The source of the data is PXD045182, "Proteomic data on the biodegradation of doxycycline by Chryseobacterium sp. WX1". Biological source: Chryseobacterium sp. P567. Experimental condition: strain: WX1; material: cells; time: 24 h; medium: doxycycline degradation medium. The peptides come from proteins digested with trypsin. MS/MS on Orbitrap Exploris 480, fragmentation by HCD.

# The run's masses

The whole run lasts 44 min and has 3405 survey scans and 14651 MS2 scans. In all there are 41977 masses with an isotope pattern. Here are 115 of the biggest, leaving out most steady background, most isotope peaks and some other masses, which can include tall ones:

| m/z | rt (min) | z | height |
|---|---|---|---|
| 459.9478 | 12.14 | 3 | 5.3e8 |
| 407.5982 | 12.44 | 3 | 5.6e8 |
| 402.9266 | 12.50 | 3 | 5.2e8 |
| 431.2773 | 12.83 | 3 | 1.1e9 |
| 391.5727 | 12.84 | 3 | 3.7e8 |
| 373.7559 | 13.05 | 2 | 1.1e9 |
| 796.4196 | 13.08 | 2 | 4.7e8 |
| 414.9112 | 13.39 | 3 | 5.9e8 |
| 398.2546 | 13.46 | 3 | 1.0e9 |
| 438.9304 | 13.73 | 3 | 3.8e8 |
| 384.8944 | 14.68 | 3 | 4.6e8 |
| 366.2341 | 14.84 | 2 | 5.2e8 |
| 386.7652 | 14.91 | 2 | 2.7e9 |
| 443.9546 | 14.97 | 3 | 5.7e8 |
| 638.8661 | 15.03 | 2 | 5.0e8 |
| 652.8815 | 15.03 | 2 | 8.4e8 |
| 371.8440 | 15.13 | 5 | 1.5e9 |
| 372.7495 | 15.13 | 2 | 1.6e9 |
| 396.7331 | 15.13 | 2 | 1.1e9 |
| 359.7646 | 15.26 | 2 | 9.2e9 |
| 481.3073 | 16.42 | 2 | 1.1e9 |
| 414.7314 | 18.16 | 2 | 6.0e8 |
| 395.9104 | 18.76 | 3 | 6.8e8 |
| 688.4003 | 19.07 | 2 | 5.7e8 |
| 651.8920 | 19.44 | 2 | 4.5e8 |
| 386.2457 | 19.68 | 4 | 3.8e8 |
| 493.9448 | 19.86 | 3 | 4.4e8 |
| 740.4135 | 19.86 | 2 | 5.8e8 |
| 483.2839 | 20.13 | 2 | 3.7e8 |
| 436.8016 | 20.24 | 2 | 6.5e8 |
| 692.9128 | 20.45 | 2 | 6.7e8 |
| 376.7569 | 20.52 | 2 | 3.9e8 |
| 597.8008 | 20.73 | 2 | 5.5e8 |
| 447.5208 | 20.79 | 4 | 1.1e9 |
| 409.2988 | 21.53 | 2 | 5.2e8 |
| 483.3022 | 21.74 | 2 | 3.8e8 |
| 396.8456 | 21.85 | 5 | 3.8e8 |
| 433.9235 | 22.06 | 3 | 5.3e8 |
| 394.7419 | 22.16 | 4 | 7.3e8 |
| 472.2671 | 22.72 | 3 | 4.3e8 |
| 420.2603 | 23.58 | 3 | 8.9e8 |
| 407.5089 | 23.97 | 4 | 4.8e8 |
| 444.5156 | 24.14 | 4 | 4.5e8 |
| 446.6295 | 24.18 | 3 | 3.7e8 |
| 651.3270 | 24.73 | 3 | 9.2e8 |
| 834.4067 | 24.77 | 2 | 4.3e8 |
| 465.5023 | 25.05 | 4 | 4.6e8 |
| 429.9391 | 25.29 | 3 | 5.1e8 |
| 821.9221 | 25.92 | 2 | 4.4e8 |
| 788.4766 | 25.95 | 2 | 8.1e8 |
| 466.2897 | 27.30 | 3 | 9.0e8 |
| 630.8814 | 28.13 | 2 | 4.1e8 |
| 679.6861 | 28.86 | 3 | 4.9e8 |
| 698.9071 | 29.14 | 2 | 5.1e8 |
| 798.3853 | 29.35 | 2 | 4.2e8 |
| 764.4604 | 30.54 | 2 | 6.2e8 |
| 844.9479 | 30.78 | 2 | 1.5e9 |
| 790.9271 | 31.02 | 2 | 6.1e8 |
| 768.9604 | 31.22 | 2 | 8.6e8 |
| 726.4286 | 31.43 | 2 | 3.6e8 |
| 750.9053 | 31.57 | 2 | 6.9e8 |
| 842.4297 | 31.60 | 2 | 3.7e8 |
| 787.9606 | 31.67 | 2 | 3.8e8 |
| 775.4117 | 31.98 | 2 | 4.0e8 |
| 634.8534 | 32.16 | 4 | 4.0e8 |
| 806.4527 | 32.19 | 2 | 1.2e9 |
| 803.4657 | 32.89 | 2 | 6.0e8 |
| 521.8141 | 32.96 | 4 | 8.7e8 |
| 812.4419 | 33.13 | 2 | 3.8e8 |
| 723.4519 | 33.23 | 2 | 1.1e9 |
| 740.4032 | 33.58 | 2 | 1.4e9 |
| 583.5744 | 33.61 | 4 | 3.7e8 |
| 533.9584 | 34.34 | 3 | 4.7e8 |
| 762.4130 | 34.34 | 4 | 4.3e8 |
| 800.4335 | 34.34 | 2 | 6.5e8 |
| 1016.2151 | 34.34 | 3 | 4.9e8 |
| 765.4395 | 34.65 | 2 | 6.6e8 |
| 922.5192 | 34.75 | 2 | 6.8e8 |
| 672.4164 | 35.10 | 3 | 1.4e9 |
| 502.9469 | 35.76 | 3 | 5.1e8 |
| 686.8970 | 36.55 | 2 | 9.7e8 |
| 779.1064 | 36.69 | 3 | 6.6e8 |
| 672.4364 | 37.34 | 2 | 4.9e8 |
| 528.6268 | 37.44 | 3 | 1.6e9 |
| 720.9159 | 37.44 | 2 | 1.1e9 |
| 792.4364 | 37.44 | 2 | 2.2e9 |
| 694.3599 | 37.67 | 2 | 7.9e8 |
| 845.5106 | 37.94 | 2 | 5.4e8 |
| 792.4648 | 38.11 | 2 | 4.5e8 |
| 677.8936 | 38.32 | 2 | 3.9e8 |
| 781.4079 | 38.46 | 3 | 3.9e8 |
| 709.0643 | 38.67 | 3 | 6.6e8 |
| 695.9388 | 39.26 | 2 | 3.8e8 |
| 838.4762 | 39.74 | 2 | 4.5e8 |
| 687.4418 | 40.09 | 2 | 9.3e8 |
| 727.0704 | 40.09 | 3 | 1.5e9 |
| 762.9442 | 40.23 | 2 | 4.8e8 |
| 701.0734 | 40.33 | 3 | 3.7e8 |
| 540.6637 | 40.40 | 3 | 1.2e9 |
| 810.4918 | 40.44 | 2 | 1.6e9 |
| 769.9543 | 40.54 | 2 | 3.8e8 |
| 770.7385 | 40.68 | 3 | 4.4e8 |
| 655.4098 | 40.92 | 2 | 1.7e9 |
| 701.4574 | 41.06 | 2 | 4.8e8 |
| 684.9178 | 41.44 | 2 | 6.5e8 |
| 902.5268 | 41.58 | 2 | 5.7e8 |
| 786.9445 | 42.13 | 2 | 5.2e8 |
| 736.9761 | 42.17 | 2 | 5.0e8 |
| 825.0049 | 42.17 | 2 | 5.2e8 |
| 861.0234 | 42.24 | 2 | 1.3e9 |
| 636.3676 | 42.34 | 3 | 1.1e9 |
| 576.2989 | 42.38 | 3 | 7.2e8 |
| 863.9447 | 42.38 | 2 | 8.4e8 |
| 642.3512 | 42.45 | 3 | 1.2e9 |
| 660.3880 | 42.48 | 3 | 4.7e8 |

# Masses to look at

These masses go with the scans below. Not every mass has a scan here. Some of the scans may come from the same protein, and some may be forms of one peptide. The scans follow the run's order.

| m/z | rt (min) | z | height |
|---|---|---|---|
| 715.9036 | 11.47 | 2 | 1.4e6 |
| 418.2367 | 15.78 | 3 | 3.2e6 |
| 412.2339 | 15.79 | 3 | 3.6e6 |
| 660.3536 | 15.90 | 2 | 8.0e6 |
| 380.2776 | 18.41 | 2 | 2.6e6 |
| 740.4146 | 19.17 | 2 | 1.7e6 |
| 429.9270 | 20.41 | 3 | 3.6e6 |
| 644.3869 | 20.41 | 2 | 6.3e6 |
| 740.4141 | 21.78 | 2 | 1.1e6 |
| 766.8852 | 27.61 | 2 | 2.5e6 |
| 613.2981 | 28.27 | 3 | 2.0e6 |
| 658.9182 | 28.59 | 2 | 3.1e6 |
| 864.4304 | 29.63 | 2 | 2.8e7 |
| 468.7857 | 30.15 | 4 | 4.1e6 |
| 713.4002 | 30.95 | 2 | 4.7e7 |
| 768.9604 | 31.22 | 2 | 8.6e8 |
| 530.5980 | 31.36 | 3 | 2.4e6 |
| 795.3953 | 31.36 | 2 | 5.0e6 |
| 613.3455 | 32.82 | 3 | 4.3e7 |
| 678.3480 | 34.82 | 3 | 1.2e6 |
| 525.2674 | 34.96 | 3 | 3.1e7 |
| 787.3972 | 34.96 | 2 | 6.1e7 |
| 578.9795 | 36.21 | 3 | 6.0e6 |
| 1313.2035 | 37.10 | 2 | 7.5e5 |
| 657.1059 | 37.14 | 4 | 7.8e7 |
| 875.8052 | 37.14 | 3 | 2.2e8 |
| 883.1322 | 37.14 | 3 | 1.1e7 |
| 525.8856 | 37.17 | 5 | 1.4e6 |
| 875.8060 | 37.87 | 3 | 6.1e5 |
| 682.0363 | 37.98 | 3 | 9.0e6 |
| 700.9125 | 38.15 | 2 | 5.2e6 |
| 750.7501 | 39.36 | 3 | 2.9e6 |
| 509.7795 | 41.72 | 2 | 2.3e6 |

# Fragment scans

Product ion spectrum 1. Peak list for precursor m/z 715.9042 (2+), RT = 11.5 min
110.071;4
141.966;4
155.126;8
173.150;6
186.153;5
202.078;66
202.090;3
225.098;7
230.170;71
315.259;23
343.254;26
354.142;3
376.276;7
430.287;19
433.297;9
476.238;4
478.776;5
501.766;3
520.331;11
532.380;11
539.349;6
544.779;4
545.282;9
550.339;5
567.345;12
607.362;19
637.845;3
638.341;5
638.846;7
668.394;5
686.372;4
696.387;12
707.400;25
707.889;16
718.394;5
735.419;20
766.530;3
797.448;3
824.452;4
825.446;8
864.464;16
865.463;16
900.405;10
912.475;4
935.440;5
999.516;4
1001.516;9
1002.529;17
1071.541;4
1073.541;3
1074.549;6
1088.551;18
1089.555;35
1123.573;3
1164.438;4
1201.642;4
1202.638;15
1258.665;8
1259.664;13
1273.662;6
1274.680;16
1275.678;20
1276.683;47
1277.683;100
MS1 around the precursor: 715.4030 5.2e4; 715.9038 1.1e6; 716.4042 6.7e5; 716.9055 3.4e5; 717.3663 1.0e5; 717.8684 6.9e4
Potential peptides:
- (+229.16)-ISHEQSSGK(+229.16) (confident)
Protein: Electron transfer flavoprotein subunit alpha/FixB family protein (EG352_04240, A0A1Z3W113, Chryseobacterium indologenes)
Fragment annotation: 110.071 Imm-H, 230.170 intact tag, 315.259 a1, 343.254 b1, 354.142 internal SHE, 376.276 y1, 430.287 b2, 433.297 y2, 520.331 y3, 539.349 a3, 544.779 y8^2+, 567.345 b3, 607.362 y4, 668.394 a4, 696.387 b4, 718.394 y5-17, 735.419 y5, 824.452 b5, 864.464 y6, 865.463 y6 isotope, 1001.516 y7, 1088.551 y8

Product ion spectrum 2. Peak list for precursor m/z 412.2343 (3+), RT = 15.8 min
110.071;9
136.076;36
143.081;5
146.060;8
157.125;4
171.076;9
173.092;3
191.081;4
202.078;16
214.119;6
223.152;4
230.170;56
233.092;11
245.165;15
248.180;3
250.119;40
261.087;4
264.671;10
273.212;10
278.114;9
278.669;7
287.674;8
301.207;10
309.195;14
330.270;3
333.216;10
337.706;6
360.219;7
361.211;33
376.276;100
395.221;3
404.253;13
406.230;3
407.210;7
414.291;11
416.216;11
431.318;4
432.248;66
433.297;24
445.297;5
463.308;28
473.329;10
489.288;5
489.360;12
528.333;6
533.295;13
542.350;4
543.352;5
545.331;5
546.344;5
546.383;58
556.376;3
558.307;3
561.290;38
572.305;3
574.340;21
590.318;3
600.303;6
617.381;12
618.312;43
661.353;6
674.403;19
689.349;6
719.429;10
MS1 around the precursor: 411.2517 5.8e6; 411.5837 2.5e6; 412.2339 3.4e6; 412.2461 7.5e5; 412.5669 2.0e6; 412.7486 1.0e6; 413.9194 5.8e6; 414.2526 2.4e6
Potential peptides:
- (+229.16)-MAEGAT(-18.01)SK(+229.16) (fairly confident)
- (+229.16)-MAEGATS(-18.01)K(+229.16) (doubtful)
Protein: Chaperone protein DnaJ (dnaJ, A0A1Z3VXR9, Chryseobacterium indologenes)
Fragment annotation (top candidate): 143.081 internal T(-18.01)S-28, 171.076 internal T(-18.01)S, 223.152 y2-18^2+, 230.170 intact tag, 264.671 y3-18^2+, 309.195 y4^2+, 333.216 a1, 337.706 y5^2+, 361.211 b1, 376.276 y1, 404.253 a2, 406.230 p-18^3+, 432.248 b2, 445.297 y2-18, 463.308 y2, 528.333 y3-18, 533.295 a3, 546.344 y3, 561.290 b3, 590.318 a4, 600.303 b4-18, 617.381 y4, 618.312 b4, 661.353 a5, 674.403 y5, 689.349 b5

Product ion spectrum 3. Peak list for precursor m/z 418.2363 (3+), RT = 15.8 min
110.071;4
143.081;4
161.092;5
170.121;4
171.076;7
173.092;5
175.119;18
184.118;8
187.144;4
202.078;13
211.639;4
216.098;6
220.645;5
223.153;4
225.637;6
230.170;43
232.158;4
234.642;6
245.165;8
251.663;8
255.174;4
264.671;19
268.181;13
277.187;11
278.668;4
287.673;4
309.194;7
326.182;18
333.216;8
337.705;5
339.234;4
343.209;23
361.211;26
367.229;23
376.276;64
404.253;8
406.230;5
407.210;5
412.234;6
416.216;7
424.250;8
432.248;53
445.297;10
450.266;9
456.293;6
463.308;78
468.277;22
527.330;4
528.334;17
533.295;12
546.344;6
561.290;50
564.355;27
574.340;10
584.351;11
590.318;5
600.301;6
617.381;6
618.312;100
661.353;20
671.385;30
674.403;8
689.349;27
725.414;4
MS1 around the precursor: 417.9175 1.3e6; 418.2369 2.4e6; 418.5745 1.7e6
Compared with scan 2, the neutral mass is about 18.01 Da heavier. Recurring here: that scan's b1, b2, b3, b4, b5, y1 and y2. Moved by the same mass: that scan's y3 to 564.355.
Potential peptides:
- (+229.16)-MAEGATSK(+229.16) (confident)
Protein: Chaperone protein DnaJ (dnaJ, A0A1Z3VXR9, Chryseobacterium indologenes)
Fragment annotation: 173.092 internal AT, 223.153 y2-18^2+, 230.170 intact tag, 232.158 y2^2+, 309.194 y4-18^2+, 333.216 a1, 337.705 y5-18^2+, 361.211 b1, 376.276 y1, 404.253 a2, 412.234 p-18^3+, 432.248 b2, 445.297 y2-18, 463.308 y2, 533.295 a3, 546.344 y3-18, 561.290 b3, 564.355 y3, 590.318 a4, 600.301 b4-18, 617.381 y4-18, 618.312 b4, 661.353 a5, 674.403 y5-18, 689.349 b5

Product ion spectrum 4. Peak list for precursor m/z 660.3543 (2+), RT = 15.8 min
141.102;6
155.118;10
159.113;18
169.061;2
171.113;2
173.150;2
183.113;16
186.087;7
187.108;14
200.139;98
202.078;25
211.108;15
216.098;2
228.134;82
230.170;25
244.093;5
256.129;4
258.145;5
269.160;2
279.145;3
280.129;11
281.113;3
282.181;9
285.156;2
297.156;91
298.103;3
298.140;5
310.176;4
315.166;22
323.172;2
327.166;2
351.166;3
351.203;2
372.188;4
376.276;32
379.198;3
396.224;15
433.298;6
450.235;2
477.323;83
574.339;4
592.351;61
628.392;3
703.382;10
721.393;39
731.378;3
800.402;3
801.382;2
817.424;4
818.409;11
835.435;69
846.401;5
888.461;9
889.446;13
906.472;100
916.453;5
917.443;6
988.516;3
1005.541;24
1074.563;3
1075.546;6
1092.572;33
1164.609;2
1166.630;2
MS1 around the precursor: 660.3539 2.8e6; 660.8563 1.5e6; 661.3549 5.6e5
Potential peptides:
- NLSVANEDTK(+229.16) (confident)
Protein: Electron transfer flavoprotein subunit alpha/FixB family protein (EG352_04240, A0A1Z3W113, Chryseobacterium indologenes)
Fragment annotation: 159.113 internal SV-28, 171.113 internal VA, 186.087 internal AN, 187.108 internal SV, 200.139 a2, 211.108 b2-17, 216.098 internal NE-28, 228.134 b2, 230.170 intact tag, 244.093 internal NE, 258.145 internal SVA, 285.156 internal VAN, 297.156 b3-18, 298.140 b3-17, 315.166 b3, 372.188 internal SVAN, 376.276 y1, 396.224 b4-18, 477.323 y2, 574.339 y3-18, 592.351 y3, 703.382 y4-18, 721.393 y4, 817.424 y5-18, 818.409 y5-17, 835.435 y5, 888.461 y6-18, 889.446 y6-17, 906.472 y6, 988.516 y7-17, 1005.541 y7, 1074.563 y8-18, 1075.546 y8-17, 1092.572 y8

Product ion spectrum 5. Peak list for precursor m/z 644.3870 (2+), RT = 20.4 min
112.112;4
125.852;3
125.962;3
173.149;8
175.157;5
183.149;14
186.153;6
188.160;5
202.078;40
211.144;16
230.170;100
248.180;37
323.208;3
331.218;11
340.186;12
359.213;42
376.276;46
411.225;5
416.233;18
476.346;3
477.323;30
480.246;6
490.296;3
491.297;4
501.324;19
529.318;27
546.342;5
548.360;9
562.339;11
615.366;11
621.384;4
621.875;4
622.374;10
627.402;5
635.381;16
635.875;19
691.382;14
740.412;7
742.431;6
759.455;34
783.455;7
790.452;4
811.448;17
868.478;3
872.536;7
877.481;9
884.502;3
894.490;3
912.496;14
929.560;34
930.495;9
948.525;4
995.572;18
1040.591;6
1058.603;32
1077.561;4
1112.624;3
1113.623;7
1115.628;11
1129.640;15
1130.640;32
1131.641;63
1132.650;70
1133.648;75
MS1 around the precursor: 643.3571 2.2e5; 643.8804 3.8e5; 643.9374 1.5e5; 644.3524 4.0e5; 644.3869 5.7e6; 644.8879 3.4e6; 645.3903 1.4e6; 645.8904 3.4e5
Potential peptides:
- (+229.16)-Q(+0.98)GINPATK(+229.16) (confident)
Protein: HU family DNA-binding protein (EG352_10755, A0A1Z3W477, Chryseobacterium indologenes)
Fragment annotation: 230.170 intact tag, 323.208 y4^2+, 331.218 a1, 359.213 b1, 376.276 y1, 416.233 b2, 477.323 y2, 501.324 a3, 529.318 b3, 548.360 y3, 627.402 y4-18, 635.381 p-18^2+, 635.875 p-17^2+, 740.412 b5, 742.431 y5-17, 759.455 y5, 783.455 a6, 811.448 b6, 872.536 y6, 884.502 a7, 894.490 b7-18, 912.496 b7, 929.560 y7

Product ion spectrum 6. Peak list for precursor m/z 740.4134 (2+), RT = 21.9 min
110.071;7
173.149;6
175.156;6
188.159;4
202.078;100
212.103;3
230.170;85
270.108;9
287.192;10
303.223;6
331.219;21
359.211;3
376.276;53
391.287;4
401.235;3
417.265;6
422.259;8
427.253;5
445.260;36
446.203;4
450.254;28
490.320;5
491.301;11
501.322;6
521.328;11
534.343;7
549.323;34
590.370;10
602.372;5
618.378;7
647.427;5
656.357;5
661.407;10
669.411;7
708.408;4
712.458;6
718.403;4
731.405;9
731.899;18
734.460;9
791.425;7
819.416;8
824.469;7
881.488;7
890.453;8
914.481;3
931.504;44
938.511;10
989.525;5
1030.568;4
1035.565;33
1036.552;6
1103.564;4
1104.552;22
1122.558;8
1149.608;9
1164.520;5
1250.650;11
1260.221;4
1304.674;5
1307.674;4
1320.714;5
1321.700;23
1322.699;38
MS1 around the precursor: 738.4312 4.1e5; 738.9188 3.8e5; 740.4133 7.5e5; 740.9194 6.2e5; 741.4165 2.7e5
Potential peptides:
- (+229.16)-TNPGGYAVDK(+229.16) (confident)
Protein: Tyrosine lyase ThiH (SAMN05421785_10712, A0A1N7PLT7, Chryseobacterium gambrini)
Fragment annotation: 212.103 internal PGG, 230.170 intact tag, 303.223 a1, 331.219 b1, 376.276 y1, 417.265 a2, 427.253 b2-18, 445.260 b2, 446.203 internal PGGYA, 491.301 y2, 590.370 y3, 656.357 b5, 661.407 y4, 731.405 p-18^2+, 731.899 p-17^2+, 791.425 a6, 819.416 b6, 824.469 y5, 881.488 y6, 890.453 b7, 938.511 y7, 989.525 b8, 1035.565 y8, 1104.552 b9, 1149.608 y9

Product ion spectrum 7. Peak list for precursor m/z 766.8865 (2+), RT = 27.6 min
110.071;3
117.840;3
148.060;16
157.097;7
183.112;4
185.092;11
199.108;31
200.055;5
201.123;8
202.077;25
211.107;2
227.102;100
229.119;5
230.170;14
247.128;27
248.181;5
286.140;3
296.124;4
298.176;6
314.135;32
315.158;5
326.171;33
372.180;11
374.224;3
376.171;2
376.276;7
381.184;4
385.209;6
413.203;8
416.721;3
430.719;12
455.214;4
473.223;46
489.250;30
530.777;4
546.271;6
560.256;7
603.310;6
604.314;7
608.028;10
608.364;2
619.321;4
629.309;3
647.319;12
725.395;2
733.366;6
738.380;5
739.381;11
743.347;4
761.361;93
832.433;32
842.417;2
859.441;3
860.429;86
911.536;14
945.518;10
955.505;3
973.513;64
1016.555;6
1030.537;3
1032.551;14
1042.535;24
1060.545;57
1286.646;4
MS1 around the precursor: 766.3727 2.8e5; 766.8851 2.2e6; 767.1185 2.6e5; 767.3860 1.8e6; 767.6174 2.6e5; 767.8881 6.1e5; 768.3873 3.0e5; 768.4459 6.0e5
Potential peptides:
- (+229.16)-GSDGTNVLSPEVE (confident)
Protein: M20/M25/M40 family metallo-hydrolase (EU348_15165, A0A411DQ07, Chryseobacterium indologenes)
Fragment annotation: 148.060 y1, 157.097 internal SP-28, 183.112 internal LS-18, 185.092 internal SP, 199.108 internal PE-28, 201.123 internal LS, 227.102 internal PE, 229.119 y2-18, 230.170 intact tag, 247.128 y2, 296.124 internal SPE-18, 298.176 internal LSP, 314.135 internal SPE, 326.171 internal PEV, 374.224 b2, 376.171 y3, 413.203 internal SPEV, 455.214 y4-18, 473.223 y4, 489.250 b3, 546.271 b4, 560.256 y5, 619.321 a5, 629.309 b5-18, 647.319 b5, 733.366 a6, 743.347 b6-18, 761.361 b6, 832.433 a7, 842.417 b7-18, 860.429 b7, 945.518 a8, 955.505 b8-18, 973.513 b8, 1032.551 a9, 1042.535 b9-18, 1060.545 b9, 1286.646 b11

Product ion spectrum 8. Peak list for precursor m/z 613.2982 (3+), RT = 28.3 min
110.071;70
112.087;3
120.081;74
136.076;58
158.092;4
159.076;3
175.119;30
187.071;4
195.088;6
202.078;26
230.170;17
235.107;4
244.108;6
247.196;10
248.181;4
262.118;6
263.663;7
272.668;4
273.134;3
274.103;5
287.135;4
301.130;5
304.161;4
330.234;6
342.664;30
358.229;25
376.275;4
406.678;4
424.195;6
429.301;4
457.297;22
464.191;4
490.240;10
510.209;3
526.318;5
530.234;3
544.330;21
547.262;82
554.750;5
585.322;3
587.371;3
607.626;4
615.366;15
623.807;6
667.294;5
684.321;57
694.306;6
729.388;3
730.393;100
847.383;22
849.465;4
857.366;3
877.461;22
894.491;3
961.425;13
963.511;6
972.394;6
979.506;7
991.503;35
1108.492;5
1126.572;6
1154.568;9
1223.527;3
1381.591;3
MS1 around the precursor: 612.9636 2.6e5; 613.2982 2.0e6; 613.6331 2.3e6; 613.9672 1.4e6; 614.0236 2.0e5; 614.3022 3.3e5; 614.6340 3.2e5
Potential peptides:
- (+229.16)-QVSADFNYHGWER (confident)
Protein: Aromatic hydrocarbon degradation protein (EU348_18180, A0A411DRN1, Chryseobacterium indologenes)
Fragment annotation: 110.071 Imm-H, 112.087 Imm-R-17, 120.081 Imm-F, 136.076 Imm-Y, 158.092 y1-17, 159.076 internal SA, 175.119 y1, 187.071 internal AD, 195.088 internal HG, 230.170 intact tag, 244.108 internal GW, 262.118 internal FN, 273.134 internal YH-28, 274.103 internal SAD, 287.135 y2-17, 301.130 internal YH, 304.161 y2, 330.234 a1, 342.664 y5^2+, 358.229 b1, 424.195 y6^2+, 429.301 a2, 457.297 b2, 490.240 y3, 510.209 internal HGWE, 526.318 b3-18, 530.234 y4-17, 544.330 b3, 547.262 y4, 554.750 y8^2+, 587.371 a4, 607.626 p-17^3+, 615.366 b4, 667.294 y5-17, 684.321 y5, 730.393 b5, 847.383 y6, 849.465 a6, 877.461 b6, 961.425 y7, 963.511 a7, 991.503 b7, 1108.492 y8, 1126.572 a8, 1154.568 b8, 1223.527 y9, 1381.591 y11

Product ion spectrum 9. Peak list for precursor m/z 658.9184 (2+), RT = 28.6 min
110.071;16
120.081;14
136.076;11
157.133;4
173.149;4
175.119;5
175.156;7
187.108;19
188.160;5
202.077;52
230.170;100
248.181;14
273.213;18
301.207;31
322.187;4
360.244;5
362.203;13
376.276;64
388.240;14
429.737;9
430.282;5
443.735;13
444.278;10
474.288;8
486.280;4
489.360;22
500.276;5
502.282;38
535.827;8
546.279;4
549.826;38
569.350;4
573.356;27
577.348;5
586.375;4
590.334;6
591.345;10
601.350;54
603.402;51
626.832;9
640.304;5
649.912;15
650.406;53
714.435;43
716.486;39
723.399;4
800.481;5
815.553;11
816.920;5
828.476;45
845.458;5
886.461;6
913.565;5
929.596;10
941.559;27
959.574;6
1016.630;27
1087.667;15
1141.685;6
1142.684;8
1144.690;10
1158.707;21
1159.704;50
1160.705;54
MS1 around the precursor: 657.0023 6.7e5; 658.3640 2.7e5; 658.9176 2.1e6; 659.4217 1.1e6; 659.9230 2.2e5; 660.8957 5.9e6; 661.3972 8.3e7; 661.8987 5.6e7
Potential peptides:
- (+229.16)-ASNVINIK(+229.16) (confident)
Protein: Electron transfer flavoprotein subunit alpha/FixB family protein (EG352_04240, A0A1Z3W113, Chryseobacterium indologenes)
Fragment annotation: 230.170 intact tag, 273.213 a1, 301.207 b1, 360.244 a2, 376.276 y1, 388.240 b2, 474.288 a3, 489.360 y2, 502.282 b3, 573.356 a4, 586.375 y3-17, 601.350 b4, 603.402 y3, 649.912 p-18^2+, 650.406 p-17^2+, 714.435 b5, 716.486 y4, 800.481 a6, 815.553 y5, 828.476 b6, 913.565 a7, 929.596 y6, 941.559 b7, 1016.630 y7

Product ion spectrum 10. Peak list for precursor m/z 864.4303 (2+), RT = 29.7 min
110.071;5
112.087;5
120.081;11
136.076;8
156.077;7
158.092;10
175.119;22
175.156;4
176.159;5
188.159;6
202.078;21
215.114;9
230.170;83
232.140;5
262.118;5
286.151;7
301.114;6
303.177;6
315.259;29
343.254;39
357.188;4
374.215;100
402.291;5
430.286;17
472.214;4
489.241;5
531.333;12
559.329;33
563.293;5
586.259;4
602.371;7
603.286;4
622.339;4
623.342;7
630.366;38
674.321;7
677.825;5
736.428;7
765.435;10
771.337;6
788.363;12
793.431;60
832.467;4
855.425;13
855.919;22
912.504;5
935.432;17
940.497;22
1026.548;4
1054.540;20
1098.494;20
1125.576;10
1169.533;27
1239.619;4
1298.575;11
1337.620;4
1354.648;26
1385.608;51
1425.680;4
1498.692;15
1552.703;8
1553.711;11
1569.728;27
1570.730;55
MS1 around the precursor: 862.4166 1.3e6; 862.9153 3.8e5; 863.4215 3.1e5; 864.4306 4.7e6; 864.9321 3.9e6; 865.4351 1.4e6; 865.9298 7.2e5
Potential peptides:
- (+229.16)-LSEAYFNANDAAGR (confident)
Protein: SCP domain-containing protein (EU348_15680, A0A411DQ95, Chryseobacterium indologenes)
Fragment annotation: 112.087 Imm-R-17, 120.081 Imm-F, 136.076 Imm-Y, 158.092 y1-17, 175.119 y1, 215.114 y2-17, 230.170 intact tag, 232.140 y2, 262.118 internal FN, 286.151 y3-17, 301.114 internal AND, 303.177 y3, 315.259 a1, 343.254 b1, 357.188 y4-17, 374.215 y4, 402.291 a2, 430.286 b2, 472.214 y5-17, 489.241 y5, 531.333 a3, 559.329 b3, 586.259 y6-17, 602.371 a4, 603.286 y6, 630.366 b4, 674.321 y7, 765.435 a5, 771.337 y8-17, 788.363 y8, 793.431 b5, 855.425 p-18^2+, 855.919 p-17^2+, 912.504 a6, 935.432 y9, 940.497 b6, 1026.548 a7, 1054.540 b7, 1098.494 y10, 1125.576 b8, 1169.533 y11, 1239.619 b9, 1298.575 y12, 1337.620 b10-17, 1354.648 b10, 1385.608 y13, 1425.680 b11

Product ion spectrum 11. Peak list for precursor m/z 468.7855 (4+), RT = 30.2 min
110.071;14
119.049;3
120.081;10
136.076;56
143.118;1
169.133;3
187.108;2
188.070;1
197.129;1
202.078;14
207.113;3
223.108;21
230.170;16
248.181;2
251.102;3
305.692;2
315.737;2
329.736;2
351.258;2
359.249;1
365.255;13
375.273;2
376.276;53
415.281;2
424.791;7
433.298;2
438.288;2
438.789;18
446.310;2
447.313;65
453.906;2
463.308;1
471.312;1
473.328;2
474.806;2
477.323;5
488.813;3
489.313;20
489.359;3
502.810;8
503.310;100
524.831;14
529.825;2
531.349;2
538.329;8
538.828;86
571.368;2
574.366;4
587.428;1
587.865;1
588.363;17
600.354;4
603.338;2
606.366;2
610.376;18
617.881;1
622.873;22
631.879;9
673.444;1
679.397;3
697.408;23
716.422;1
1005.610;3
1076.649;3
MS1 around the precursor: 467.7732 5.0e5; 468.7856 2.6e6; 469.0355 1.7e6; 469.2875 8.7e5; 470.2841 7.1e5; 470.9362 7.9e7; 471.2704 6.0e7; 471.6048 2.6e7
Potential peptides:
- (+229.16)-K(+229.16)AAFEAVSYAK(+229.16) (confident)
Protein: Electron transfer flavoprotein subunit alpha/FixB family protein (EG352_04240, A0A1Z3W113, Chryseobacterium indologenes)
Fragment annotation: 120.081 Imm-F, 136.076 Imm-Y, 187.108 internal VS, 223.108 internal SY-28, 230.170 intact tag, 251.102 internal SY, 305.692 y3^2+, 329.736 b2^2+, 359.249 y1-17, 365.255 b3^2+, 376.276 y1, 438.789 b4^2+, 447.313 y2, 503.310 b5^2+, 529.825 b6-18^2+, 538.828 b6^2+, 587.428 b1, 588.363 b7^2+, 610.376 y3, 622.873 b8-18^2+, 631.879 b8^2+, 679.397 y4-18, 697.408 y4, 1005.610 b5, 1076.649 b6

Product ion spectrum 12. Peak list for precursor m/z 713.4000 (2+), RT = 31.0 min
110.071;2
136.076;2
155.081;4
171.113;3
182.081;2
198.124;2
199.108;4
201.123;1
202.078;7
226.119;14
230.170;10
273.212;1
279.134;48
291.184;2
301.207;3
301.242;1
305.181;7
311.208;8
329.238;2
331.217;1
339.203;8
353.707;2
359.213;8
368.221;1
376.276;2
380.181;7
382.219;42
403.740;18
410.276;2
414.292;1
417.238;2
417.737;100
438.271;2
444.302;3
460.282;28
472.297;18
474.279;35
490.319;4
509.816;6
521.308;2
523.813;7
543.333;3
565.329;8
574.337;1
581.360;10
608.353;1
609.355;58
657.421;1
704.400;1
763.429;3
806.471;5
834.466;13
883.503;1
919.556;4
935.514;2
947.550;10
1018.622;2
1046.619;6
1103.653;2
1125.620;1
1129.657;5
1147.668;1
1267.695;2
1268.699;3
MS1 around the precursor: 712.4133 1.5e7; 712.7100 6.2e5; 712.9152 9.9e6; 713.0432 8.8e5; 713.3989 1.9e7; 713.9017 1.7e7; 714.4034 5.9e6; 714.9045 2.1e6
Potential peptides:
- (+229.16)-EIHPGAIVTPY (confident)
Protein: M20/M25/M40 family metallo-hydrolase (EU348_15165, A0A411DQ07, Chryseobacterium indologenes)
Fragment annotation: 110.071 Imm-H, 136.076 Imm-Y, 155.081 internal PG, 171.113 internal TP-28, 182.081 y1, 199.108 internal TP, 201.123 internal VT, 226.119 internal PGA, 230.170 intact tag, 279.134 y2, 331.217 a1, 339.203 internal PGAI, 359.213 b1, 380.181 y3, 382.219 b5^2+, 417.737 b6^2+, 438.271 internal PGAIV, 444.302 a2, 472.297 b2, 474.279 b7^2+, 523.813 b8^2+, 565.329 b9-18^2+, 574.337 b9^2+, 581.360 a3, 609.355 b3, 704.400 p-18^2+, 763.429 b5, 806.471 a6, 834.466 b6, 919.556 a7, 947.550 b7, 1018.622 a8, 1046.619 b8, 1129.657 b9-18, 1147.668 b9

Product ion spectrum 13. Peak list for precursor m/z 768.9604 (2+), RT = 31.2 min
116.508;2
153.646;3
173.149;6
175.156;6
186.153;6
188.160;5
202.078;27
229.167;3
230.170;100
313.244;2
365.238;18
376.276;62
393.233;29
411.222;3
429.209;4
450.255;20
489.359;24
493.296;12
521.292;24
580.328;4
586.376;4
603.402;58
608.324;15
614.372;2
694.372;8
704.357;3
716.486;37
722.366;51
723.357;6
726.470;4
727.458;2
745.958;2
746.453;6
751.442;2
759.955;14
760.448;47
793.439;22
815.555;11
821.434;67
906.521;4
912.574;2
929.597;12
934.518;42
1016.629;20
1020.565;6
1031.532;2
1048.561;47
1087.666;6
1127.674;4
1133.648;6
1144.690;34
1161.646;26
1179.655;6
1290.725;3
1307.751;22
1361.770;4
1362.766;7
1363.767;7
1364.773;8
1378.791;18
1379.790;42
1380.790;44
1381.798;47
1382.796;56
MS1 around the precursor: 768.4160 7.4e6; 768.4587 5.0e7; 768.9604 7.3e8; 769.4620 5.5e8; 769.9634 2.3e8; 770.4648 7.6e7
Against scan 9, the neutral mass is about 220.08 Da heavier. Recurring here: that scan's y1, y2, y3, y4, y5, y6 and y7. Shifted by that mass: scan 9's b1 to 521.292 (b3 here), b2 to 608.324 (b4 here), b3 to 722.366 (b5 here), b4 to 821.434 (b6 here), b5 to 934.518 (b7 here).
Potential peptides:
- (+229.16)-YGASNVINIK(+229.16) (confident)
Protein: Electron transfer flavoprotein subunit alpha/FixB family protein (EG352_04240, A0A1Z3W113, Chryseobacterium indologenes)
Fragment annotation: 230.170 intact tag, 365.238 a1, 376.276 y1, 393.233 b1, 450.255 b2, 489.359 y2, 493.296 a3, 521.292 b3, 580.328 a4, 586.376 y3-17, 603.402 y3, 608.324 b4, 694.372 a5, 704.357 b5-18, 716.486 y4, 722.366 b5, 759.955 p-18^2+, 760.448 p-17^2+, 793.439 a6, 815.555 y5, 821.434 b6, 906.521 a7, 912.574 y6-17, 929.597 y6, 934.518 b7, 1016.629 y7, 1020.565 a8, 1031.532 b8-17, 1048.561 b8, 1087.666 y8, 1133.648 a9, 1144.690 y9, 1161.646 b9

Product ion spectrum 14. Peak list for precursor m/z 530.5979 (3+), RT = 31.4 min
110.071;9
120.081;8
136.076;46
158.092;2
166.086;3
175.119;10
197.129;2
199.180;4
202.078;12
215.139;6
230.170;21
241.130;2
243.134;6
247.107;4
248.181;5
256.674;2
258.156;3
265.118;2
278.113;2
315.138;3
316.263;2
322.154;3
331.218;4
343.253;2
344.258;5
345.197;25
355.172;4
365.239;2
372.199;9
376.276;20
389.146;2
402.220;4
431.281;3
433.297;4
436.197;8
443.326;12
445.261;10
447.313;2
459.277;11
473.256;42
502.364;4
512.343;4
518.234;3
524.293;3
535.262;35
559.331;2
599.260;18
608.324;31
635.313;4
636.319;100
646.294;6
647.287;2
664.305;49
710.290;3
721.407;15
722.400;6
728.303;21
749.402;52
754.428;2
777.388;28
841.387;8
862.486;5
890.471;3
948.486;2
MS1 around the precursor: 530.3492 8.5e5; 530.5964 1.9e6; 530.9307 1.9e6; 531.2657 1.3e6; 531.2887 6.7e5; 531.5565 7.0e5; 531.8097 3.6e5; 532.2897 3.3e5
Potential peptides:
- (+229.16)-N(+0.98)GAYLLEYNM(+15.99)R (confident)
Protein: Phosphoribosylamine--glycine ligase (purD, A0A411DLZ5, Chryseobacterium indologenes)
Fragment annotation: 136.076 Imm-Y, 158.092 y1-17, 175.119 y1, 215.139 internal LE-28, 230.170 intact tag, 243.134 internal LE, 258.156 y2-64, 278.113 internal YN, 322.154 y2, 345.197 b1, 372.199 y3-64, 402.220 b2, 436.197 y3, 445.261 a3, 473.256 b3, 535.262 y4-64, 599.260 y4, 608.324 a4, 636.319 b4, 664.305 y5-64, 710.290 y5-18, 721.407 a5, 728.303 y5, 749.402 b5, 777.388 y6-64, 841.387 y6, 862.486 b6, 890.471 y7-64

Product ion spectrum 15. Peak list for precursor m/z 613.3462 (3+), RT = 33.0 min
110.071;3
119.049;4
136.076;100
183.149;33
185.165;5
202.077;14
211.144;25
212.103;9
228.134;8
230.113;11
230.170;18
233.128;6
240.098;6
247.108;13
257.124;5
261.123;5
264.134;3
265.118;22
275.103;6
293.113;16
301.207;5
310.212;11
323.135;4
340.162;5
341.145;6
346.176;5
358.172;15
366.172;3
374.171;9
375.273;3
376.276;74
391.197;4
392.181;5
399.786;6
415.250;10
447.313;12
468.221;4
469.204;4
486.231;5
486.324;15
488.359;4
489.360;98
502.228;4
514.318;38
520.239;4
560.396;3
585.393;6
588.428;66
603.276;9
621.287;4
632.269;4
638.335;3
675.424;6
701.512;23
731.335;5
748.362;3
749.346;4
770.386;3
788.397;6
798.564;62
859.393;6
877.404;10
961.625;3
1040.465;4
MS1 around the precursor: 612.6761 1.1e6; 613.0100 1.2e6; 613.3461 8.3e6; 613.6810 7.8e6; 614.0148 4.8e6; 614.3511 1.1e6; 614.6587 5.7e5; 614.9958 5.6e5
Potential peptides:
- EYVQTQQYPLVIK(+229.16) (confident)
Protein: Phosphoribosylamine--glycine ligase (purD, A0A411DLZ5, Chryseobacterium indologenes)
Fragment annotation: 136.076 Imm-Y, 183.149 internal PL-28, 211.144 internal PL, 212.103 internal QT-18, 228.134 internal VQ, 230.113 internal QT, 230.170 intact tag, 233.128 internal YP-28, 257.124 internal QQ, 261.123 internal YP, 265.118 a2, 275.103 b2-18, 293.113 b2, 310.212 internal PLV, 340.162 internal QTQ-18, 358.172 internal QTQ, 374.171 b3-18, 376.276 y1, 391.197 internal YVQ, 392.181 b3, 399.786 y5^2+, 486.231 internal QTQQ, 489.360 y2, 502.228 b4-18, 520.239 b4, 588.428 y3, 603.276 b5-18, 621.287 b5, 701.512 y4, 731.335 b6-18, 749.346 b6, 798.564 y5, 859.393 b7-18, 877.404 b7, 961.625 y6, 1040.465 b8

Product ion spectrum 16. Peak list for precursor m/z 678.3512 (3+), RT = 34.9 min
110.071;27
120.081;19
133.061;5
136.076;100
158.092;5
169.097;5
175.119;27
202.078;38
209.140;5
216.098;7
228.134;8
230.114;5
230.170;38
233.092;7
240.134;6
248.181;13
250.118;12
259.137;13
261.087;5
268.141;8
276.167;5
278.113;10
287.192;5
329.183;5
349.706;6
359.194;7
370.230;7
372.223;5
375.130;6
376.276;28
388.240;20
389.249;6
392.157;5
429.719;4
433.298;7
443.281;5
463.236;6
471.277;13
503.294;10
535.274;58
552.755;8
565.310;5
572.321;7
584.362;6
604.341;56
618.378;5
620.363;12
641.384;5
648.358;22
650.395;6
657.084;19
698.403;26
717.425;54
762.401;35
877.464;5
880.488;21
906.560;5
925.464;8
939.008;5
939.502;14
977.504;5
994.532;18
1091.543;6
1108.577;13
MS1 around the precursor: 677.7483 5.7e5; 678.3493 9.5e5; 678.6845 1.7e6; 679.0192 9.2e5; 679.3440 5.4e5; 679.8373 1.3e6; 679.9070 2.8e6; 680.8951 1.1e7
Potential peptides:
- (+229.16)-GTM(+15.99)INYNNYITNLTR (confident)
Protein: SCP domain-containing protein (EU348_15680, A0A411DQ95, Chryseobacterium indologenes)
Fragment annotation: 136.076 Imm-Y, 158.092 y1-17, 175.119 y1, 216.098 internal TN, 228.134 internal IN, 230.170 intact tag, 250.118 internal NY-28, 259.137 y2-17, 276.167 y2, 278.113 internal NY, 287.192 b1, 329.183 internal ITN, 370.230 b2-18, 372.223 y3-17, 388.240 b2, 389.249 y3, 392.157 internal NYN, 471.277 b3-64, 503.294 y4, 535.274 b3, 584.362 b4-64, 604.341 y5, 620.363 a4, 648.358 b4, 698.403 b5-64, 717.425 y6, 762.401 b5, 880.488 y7, 925.464 b6, 977.504 y8-17, 994.532 y8, 1091.543 y9-17, 1108.577 y9

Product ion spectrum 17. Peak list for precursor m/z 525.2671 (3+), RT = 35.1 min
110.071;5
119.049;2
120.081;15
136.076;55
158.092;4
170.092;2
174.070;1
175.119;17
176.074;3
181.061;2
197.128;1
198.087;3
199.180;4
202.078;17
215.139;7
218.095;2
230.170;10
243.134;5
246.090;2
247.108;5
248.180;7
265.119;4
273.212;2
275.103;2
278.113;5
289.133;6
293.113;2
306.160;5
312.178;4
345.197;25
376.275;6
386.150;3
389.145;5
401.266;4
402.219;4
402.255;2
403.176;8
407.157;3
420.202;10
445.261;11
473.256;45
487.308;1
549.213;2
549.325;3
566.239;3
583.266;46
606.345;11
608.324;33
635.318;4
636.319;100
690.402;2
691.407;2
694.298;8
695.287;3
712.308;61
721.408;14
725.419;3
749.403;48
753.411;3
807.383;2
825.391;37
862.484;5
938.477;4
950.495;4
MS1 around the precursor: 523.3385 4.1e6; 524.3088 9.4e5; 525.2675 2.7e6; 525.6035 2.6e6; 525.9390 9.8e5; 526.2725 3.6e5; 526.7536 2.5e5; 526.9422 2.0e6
Against scan 14, the neutral mass is about 15.99 Da lighter. Recurring here: that scan's b1, b2, b3, b4, b5, b6 and y1. Moved by the same mass: scan 14's y2 to 306.160, y3 to 420.202, y4 to 583.266, y5 to 712.308, y6 to 825.391.
Potential peptides:
- (+229.16)-N(+0.98)GAYLLEYNMR (confident)
Protein: Phosphoribosylamine--glycine ligase (purD, A0A411DLZ5, Chryseobacterium indologenes)
Fragment annotation: 136.076 Imm-Y, 158.092 y1-17, 175.119 y1, 215.139 internal LE-28, 218.095 internal NM-28, 230.170 intact tag, 243.134 internal LE, 246.090 internal NM, 265.119 internal EY-28, 275.103 internal EY-18, 278.113 internal YN, 289.133 y2-17, 293.113 internal EY, 306.160 y2, 345.197 b1, 389.145 internal EYN-18, 402.219 b2, 403.176 y3-17, 407.157 internal EYN, 420.202 y3, 445.261 a3, 473.256 b3, 566.239 y4-17, 583.266 y4, 608.324 a4, 636.319 b4, 694.298 y5-18, 695.287 y5-17, 712.308 y5, 721.408 a5, 749.403 b5, 807.383 y6-18, 825.391 y6, 862.484 b6, 938.477 y7

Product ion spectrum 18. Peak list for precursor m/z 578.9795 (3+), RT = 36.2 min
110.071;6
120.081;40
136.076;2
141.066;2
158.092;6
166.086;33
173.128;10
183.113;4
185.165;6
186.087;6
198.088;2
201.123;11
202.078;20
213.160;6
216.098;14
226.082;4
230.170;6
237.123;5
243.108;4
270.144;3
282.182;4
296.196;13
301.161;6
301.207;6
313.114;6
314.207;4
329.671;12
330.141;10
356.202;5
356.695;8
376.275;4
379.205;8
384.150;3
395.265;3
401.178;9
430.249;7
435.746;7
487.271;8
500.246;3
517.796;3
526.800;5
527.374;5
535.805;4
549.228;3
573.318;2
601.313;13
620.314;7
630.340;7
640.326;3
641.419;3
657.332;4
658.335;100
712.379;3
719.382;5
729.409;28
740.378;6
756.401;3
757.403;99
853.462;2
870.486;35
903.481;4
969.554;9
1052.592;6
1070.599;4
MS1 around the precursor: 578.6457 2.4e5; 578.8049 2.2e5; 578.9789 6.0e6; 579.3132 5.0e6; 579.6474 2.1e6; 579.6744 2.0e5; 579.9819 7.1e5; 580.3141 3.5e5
Potential peptides:
- (+229.16)-AEGNGVIVTVSQNAF (confident)
Protein: Electron transfer flavoprotein subunit alpha/FixB family protein (EG352_04240, A0A1Z3W113, Chryseobacterium indologenes)
Fragment annotation: 120.081 Imm-F, 158.092 internal NA-28, 166.086 y1, 173.128 internal VT-28, 183.113 internal VT-18, 185.165 internal VI-28, 186.087 internal NA, 198.088 internal SQ-18, 201.123 internal VT, 213.160 internal VI, 216.098 internal SQ, 230.170 intact tag, 237.123 y2, 243.108 internal QN, 296.196 internal IVT-18, 301.207 b1, 314.207 internal IVT, 330.141 internal SQN, 401.178 internal SQNA, 430.249 b2, 487.271 b3, 549.228 y5-17, 573.318 a4, 601.313 b4, 630.340 a5, 640.326 b5-18, 658.335 b5, 729.409 a6, 740.378 b6-17, 757.403 b6, 853.462 b7-17, 870.486 b7, 969.554 b8, 1052.592 b9-18, 1070.599 b9

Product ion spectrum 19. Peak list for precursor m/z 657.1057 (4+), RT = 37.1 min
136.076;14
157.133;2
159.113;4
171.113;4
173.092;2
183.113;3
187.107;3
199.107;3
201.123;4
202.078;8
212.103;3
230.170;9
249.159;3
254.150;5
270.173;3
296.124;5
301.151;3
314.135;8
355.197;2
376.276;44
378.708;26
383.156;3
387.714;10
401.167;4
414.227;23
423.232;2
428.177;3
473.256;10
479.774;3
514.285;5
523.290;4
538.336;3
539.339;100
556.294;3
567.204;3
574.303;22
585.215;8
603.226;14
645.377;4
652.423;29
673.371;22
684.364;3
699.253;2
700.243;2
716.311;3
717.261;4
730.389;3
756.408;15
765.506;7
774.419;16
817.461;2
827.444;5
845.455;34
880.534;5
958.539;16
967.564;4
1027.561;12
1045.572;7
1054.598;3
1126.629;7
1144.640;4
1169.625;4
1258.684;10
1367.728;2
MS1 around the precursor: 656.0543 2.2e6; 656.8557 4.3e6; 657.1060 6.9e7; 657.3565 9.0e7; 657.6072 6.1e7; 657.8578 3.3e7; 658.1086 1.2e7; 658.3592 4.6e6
Potential peptides:
- (+229.16)-AGDTVTAISVNPTDSSDLLYK(+229.16) (confident)
Protein: Electron transfer flavoprotein subunit alpha/FixB family protein (EG352_04240, A0A1Z3W113, Chryseobacterium indologenes)
Fragment annotation: 136.076 Imm-Y, 159.113 internal SV-28, 171.113 internal PT-28, 173.092 internal TA, 183.113 internal TV-18, 187.107 internal SV, 199.107 internal PT, 201.123 internal TV, 212.103 internal NP, 230.170 intact tag, 270.173 y2^2+, 296.124 internal PTD-18, 301.151 internal SVN, 314.135 internal PTD, 376.276 y1, 401.167 internal PTDS, 428.177 internal NPTD, 473.256 b3, 539.339 y2, 556.294 b4-18, 574.303 b4, 603.226 internal PTDSSD, 645.377 a5, 652.423 y3, 673.371 b5, 684.364 y10^2+, 756.408 b6-18, 765.506 y4, 774.419 b6, 817.461 a7, 827.444 b7-18, 845.455 b7, 880.534 y5, 958.539 b8, 967.564 y6, 1027.561 b9-18, 1045.572 b9, 1054.598 y7, 1126.629 b10-18, 1144.640 b10, 1169.625 y8, 1258.684 b11, 1367.728 y10

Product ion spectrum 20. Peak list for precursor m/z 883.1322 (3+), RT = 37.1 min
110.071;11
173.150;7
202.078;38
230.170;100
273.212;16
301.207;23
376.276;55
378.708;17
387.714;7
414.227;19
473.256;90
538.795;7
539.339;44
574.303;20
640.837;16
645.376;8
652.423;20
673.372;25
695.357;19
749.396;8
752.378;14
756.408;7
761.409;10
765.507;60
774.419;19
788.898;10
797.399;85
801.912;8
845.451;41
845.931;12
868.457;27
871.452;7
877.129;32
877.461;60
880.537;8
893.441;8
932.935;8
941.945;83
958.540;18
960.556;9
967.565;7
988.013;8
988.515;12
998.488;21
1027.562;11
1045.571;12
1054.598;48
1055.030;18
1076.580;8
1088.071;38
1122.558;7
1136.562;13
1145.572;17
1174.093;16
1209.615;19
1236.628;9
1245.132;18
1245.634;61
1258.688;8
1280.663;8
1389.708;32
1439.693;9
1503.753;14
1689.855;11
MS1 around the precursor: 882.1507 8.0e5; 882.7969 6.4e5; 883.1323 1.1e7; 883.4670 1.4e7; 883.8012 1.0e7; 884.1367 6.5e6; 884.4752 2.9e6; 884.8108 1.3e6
Relative to scan 19, this peptide measures about 21.98 Da heavier. Shared peaks include scan 19's b11, y1, y2, y3, y4, y5, y6 and y7. Shifted by that mass, divided by the ion's charge: scan 19's y10 to 1389.708, y10^2+ to 695.357.
Potential peptides:
- (+229.16)-AGDTVTAISVNPTDSSDLLYK(+229.16) with a sodium ion in place of a proton (+21.982 Da) (unlocalised) (fairly confident)
Protein: Electron transfer flavoprotein subunit alpha/FixB family protein (EG352_04240, A0A1Z3W113, Chryseobacterium indologenes)
Fragment annotation: 230.170 intact tag, 273.212 a1, 301.207 b1, 376.276 y1, 473.256 b3, 539.339 y2, 574.303 b4, 645.376 a5, 652.423 y3, 673.372 b5, 695.357 y10^2+, 752.378 y11^2+, 756.408 b6-18, 765.507 y4, 774.419 b6, 801.912 y12^2+, 845.451 b7, 877.129 p-18^3+, 877.461 p-17^3+, 880.537 y5, 958.540 b8, 967.565 y6, 988.013 y16^2+, 988.515 y16^2+ isotope, 1027.562 b9-18, 1045.571 b9, 1054.598 y7, 1088.071 y18^2+, 1174.093 y20^2+, 1258.688 b11, 1389.708 y10, 1503.753 y11, 1689.855 y13

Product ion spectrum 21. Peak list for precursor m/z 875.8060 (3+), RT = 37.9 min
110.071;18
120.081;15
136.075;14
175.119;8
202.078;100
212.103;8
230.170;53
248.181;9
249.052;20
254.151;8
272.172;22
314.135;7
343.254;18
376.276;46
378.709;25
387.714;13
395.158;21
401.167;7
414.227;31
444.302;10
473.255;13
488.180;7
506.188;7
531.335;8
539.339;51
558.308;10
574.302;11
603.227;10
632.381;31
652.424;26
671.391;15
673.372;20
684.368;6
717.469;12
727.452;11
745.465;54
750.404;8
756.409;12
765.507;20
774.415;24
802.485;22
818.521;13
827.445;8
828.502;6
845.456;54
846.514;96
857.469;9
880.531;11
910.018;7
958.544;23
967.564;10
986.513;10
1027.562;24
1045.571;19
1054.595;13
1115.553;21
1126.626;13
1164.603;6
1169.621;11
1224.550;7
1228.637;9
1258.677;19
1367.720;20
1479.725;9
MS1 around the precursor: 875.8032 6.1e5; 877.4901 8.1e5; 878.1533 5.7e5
The same neutral mass as scan 19, at another charge. The peaks in common include scan 19's y3, y4, y5, y6, y7, y8, y10 and y10^2+.
Potential peptides:
- (+229.16)-AGDTVTAISVNPTDSSDLLYK(+229.16) (confident)
Protein: Electron transfer flavoprotein subunit alpha/FixB family protein (EG352_04240, A0A1Z3W113, Chryseobacterium indologenes)
Fragment annotation: 136.075 Imm-Y, 230.170 intact tag, 314.135 internal PTD, 376.276 y1, 401.167 internal PTDS, 473.255 b3, 539.339 y2, 574.302 b4, 603.227 internal PTDSSD, 652.424 y3, 673.372 b5, 684.368 y10^2+, 756.409 b6-18, 765.507 y4, 774.415 b6, 827.445 b7-18, 845.456 b7, 880.531 y5, 958.544 b8, 967.564 y6, 1027.562 b9-18, 1045.571 b9, 1054.595 y7, 1126.626 b10-18, 1169.621 y8, 1258.677 b11, 1367.720 y10

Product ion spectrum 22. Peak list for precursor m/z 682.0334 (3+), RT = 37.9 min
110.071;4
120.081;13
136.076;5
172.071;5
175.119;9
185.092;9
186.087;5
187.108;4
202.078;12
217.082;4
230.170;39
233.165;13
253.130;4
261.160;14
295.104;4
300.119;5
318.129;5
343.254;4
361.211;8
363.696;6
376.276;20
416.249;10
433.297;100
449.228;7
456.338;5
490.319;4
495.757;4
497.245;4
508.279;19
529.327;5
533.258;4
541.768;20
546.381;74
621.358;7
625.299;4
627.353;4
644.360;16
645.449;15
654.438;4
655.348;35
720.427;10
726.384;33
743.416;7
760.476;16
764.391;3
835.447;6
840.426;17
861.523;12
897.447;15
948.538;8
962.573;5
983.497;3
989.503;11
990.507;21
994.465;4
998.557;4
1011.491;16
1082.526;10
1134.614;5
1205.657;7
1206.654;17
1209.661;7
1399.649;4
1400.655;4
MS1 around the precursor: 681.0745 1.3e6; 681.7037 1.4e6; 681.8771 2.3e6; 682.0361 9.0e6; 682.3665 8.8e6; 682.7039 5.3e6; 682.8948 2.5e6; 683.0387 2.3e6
Potential peptides:
- (+229.16)-MFFANGNATTDVIGK(+229.16) (confident)
Protein: Phosphoribosylamine--glycine ligase (purD, A0A411DLZ5, Chryseobacterium indologenes)
Fragment annotation: 120.081 Imm-F, 172.071 internal NG, 186.087 internal AN, 217.082 internal TD, 230.170 intact tag, 300.119 internal TTD-18, 318.129 internal TTD, 361.211 b1, 376.276 y1, 433.297 y2, 508.279 b2, 546.381 y3, 627.353 a3, 645.449 y4, 655.348 b3, 726.384 b4, 760.476 y5, 840.426 b5, 861.523 y6, 897.447 b6, 962.573 y7, 983.497 a7, 994.465 b7-17, 1011.491 b7, 1082.526 b8, 1399.649 b11, 1400.655 b11 isotope

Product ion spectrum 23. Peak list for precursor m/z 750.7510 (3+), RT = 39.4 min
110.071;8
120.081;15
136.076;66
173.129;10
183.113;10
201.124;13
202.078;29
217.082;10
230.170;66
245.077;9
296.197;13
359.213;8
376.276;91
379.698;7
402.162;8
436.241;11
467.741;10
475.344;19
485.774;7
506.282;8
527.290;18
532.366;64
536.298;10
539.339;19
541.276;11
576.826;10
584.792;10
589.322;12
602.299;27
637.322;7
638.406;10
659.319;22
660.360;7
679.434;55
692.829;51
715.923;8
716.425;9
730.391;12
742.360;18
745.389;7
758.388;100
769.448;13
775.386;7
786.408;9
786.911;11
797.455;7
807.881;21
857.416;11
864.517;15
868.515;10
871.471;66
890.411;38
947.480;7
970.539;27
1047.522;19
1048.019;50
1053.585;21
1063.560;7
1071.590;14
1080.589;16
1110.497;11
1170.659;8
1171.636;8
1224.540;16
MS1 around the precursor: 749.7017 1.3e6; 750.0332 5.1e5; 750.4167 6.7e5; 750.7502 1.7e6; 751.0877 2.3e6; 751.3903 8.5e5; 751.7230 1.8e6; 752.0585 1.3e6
Potential peptides:
- (+229.16)-AEGN(+0.98)GVIVTVSQ(+0.98)NAFGVK(+229.16) (fairly confident)
Protein: Electron transfer flavoprotein subunit alpha/FixB family protein (EG352_04240, A0A1Z3W113, Chryseobacterium indologenes)
Fragment annotation: 120.081 Imm-F, 173.129 internal VT-28, 183.113 internal VT-18, 201.124 internal VT, 217.082 internal SQ(+0.98), 230.170 intact tag, 376.276 y1, 402.162 internal SQ(+0.98)NA, 475.344 y2, 532.366 y3, 602.299 b4, 659.319 b5, 679.434 y4, 730.391 a6, 758.388 b6, 864.517 y6, 871.471 b7, 970.539 b8, 1053.585 b9-18, 1063.560 y8-17, 1071.590 b9, 1080.589 y8, 1170.659 b10

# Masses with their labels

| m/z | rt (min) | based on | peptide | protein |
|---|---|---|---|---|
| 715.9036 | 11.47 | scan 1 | (+229.16)-ISHEQSSGK(+229.16) | Electron transfer flavoprotein subunit alpha/FixB family protein (A0A1Z3W113) |
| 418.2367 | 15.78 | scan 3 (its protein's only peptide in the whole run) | (+229.16)-MAEGATSK(+229.16) | dnaJ (rests on one peptide) |
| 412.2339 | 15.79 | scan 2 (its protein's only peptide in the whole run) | (+229.16)-MAEGAT(-18.01)SK(+229.16) (site uncertain) | dnaJ (rests on one peptide) |
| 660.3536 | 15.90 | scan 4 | NLSVANEDTK(+229.16) | Electron transfer flavoprotein subunit alpha/FixB family protein (A0A1Z3W113) |
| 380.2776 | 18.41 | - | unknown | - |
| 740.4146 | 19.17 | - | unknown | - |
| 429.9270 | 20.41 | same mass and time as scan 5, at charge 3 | (+229.16)-Q(+0.98)GINPATK(+229.16) | HU family DNA-binding protein (A0A1Z3W477) |
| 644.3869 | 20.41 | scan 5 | (+229.16)-Q(+0.98)GINPATK(+229.16) | HU family DNA-binding protein (A0A1Z3W477) |
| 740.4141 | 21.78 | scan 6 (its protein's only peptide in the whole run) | (+229.16)-TNPGGYAVDK(+229.16) | Tyrosine lyase ThiH (A0A1N7PLT7) (rests on one peptide) |
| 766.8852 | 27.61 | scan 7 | (+229.16)-GSDGTNVLSPEVE | M20/M25/M40 family metallo-hydrolase (A0A411DQ07) |
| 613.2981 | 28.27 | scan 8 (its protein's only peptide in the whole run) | (+229.16)-QVSADFNYHGWER | Aromatic hydrocarbon degradation protein (A0A411DRN1) (rests on one peptide) |
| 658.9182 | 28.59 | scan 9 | (+229.16)-ASNVINIK(+229.16) | Electron transfer flavoprotein subunit alpha/FixB family protein (A0A1Z3W113) |
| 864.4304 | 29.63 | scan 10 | (+229.16)-LSEAYFNANDAAGR | SCP domain-containing protein (A0A411DQ95) |
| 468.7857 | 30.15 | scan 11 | (+229.16)-K(+229.16)AAFEAVSYAK(+229.16) | Electron transfer flavoprotein subunit alpha/FixB family protein (A0A1Z3W113) |
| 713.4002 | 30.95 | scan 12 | (+229.16)-EIHPGAIVTPY | M20/M25/M40 family metallo-hydrolase (A0A411DQ07) |
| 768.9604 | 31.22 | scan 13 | (+229.16)-YGASNVINIK(+229.16) | Electron transfer flavoprotein subunit alpha/FixB family protein (A0A1Z3W113) |
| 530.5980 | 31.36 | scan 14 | (+229.16)-N(+0.98)GAYLLEYNM(+15.99)R | purD |
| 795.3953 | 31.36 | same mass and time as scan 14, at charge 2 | (+229.16)-N(+0.98)GAYLLEYNM(+15.99)R | purD |
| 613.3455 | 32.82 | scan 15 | EYVQTQQYPLVIK(+229.16) | purD |
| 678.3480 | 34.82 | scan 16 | (+229.16)-GTM(+15.99)INYNNYITNLTR | SCP domain-containing protein (A0A411DQ95) |
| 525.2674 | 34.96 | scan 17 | (+229.16)-N(+0.98)GAYLLEYNMR | purD |
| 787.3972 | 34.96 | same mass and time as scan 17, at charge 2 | (+229.16)-N(+0.98)GAYLLEYNMR | purD |
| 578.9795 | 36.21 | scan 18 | (+229.16)-AEGNGVIVTVSQNAF | Electron transfer flavoprotein subunit alpha/FixB family protein (A0A1Z3W113) |
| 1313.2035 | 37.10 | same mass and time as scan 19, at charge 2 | (+229.16)-AGDTVTAISVNPTDSSDLLYK(+229.16) | Electron transfer flavoprotein subunit alpha/FixB family protein (A0A1Z3W113) |
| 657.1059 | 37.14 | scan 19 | (+229.16)-AGDTVTAISVNPTDSSDLLYK(+229.16) | Electron transfer flavoprotein subunit alpha/FixB family protein (A0A1Z3W113) |
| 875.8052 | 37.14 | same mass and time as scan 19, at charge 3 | (+229.16)-AGDTVTAISVNPTDSSDLLYK(+229.16) | Electron transfer flavoprotein subunit alpha/FixB family protein (A0A1Z3W113) |
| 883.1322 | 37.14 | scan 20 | (+229.16)-AGDTVTAISVNPTDSSDLLYK(+229.16), carrying a sodium ion in place of a proton (+21.982 Da) at an undetermined site | Electron transfer flavoprotein subunit alpha/FixB family protein (A0A1Z3W113) |
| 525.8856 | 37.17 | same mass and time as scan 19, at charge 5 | (+229.16)-AGDTVTAISVNPTDSSDLLYK(+229.16) | Electron transfer flavoprotein subunit alpha/FixB family protein (A0A1Z3W113) |
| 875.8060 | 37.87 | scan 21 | (+229.16)-AGDTVTAISVNPTDSSDLLYK(+229.16) | Electron transfer flavoprotein subunit alpha/FixB family protein (A0A1Z3W113) |
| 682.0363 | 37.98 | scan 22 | (+229.16)-MFFANGNATTDVIGK(+229.16) | purD |
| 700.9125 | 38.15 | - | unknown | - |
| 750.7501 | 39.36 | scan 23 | (+229.16)-AEGN(+0.98)GVIVTVSQ(+0.98)NAFGVK(+229.16) | Electron transfer flavoprotein subunit alpha/FixB family protein (A0A1Z3W113) |
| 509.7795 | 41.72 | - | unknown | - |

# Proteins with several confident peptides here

- Scans 1, 4, 9, 11, 13, 18, 19, 20, 21 and 23: 8 peptides of Electron transfer flavoprotein subunit alpha/FixB family protein (EG352_04240, A0A1Z3W113, Chryseobacterium indologenes). These scans cover residues 16-26, 32-62, 141-158, 170-179 and 181-189 of its 315 residues.
- Scans 7 and 12: 2 peptides of M20/M25/M40 family metallo-hydrolase (EU348_15165, A0A411DQ07, Chryseobacterium indologenes). These scans cover residues 366-378 and 438-448 of its 510 residues.
- Scans 10 and 16: 2 peptides of SCP domain-containing protein (EU348_15680, A0A411DQ95, Chryseobacterium indologenes). These scans cover residues 114-128 and 152-165 of its 193 residues.
- Scans 14, 15, 17 and 22: 3 peptides of Phosphoribosylamine--glycine ligase (purD, A0A411DLZ5, Chryseobacterium indologenes). These scans cover residues 28-42, 129-141 and 275-285 of its 412 residues.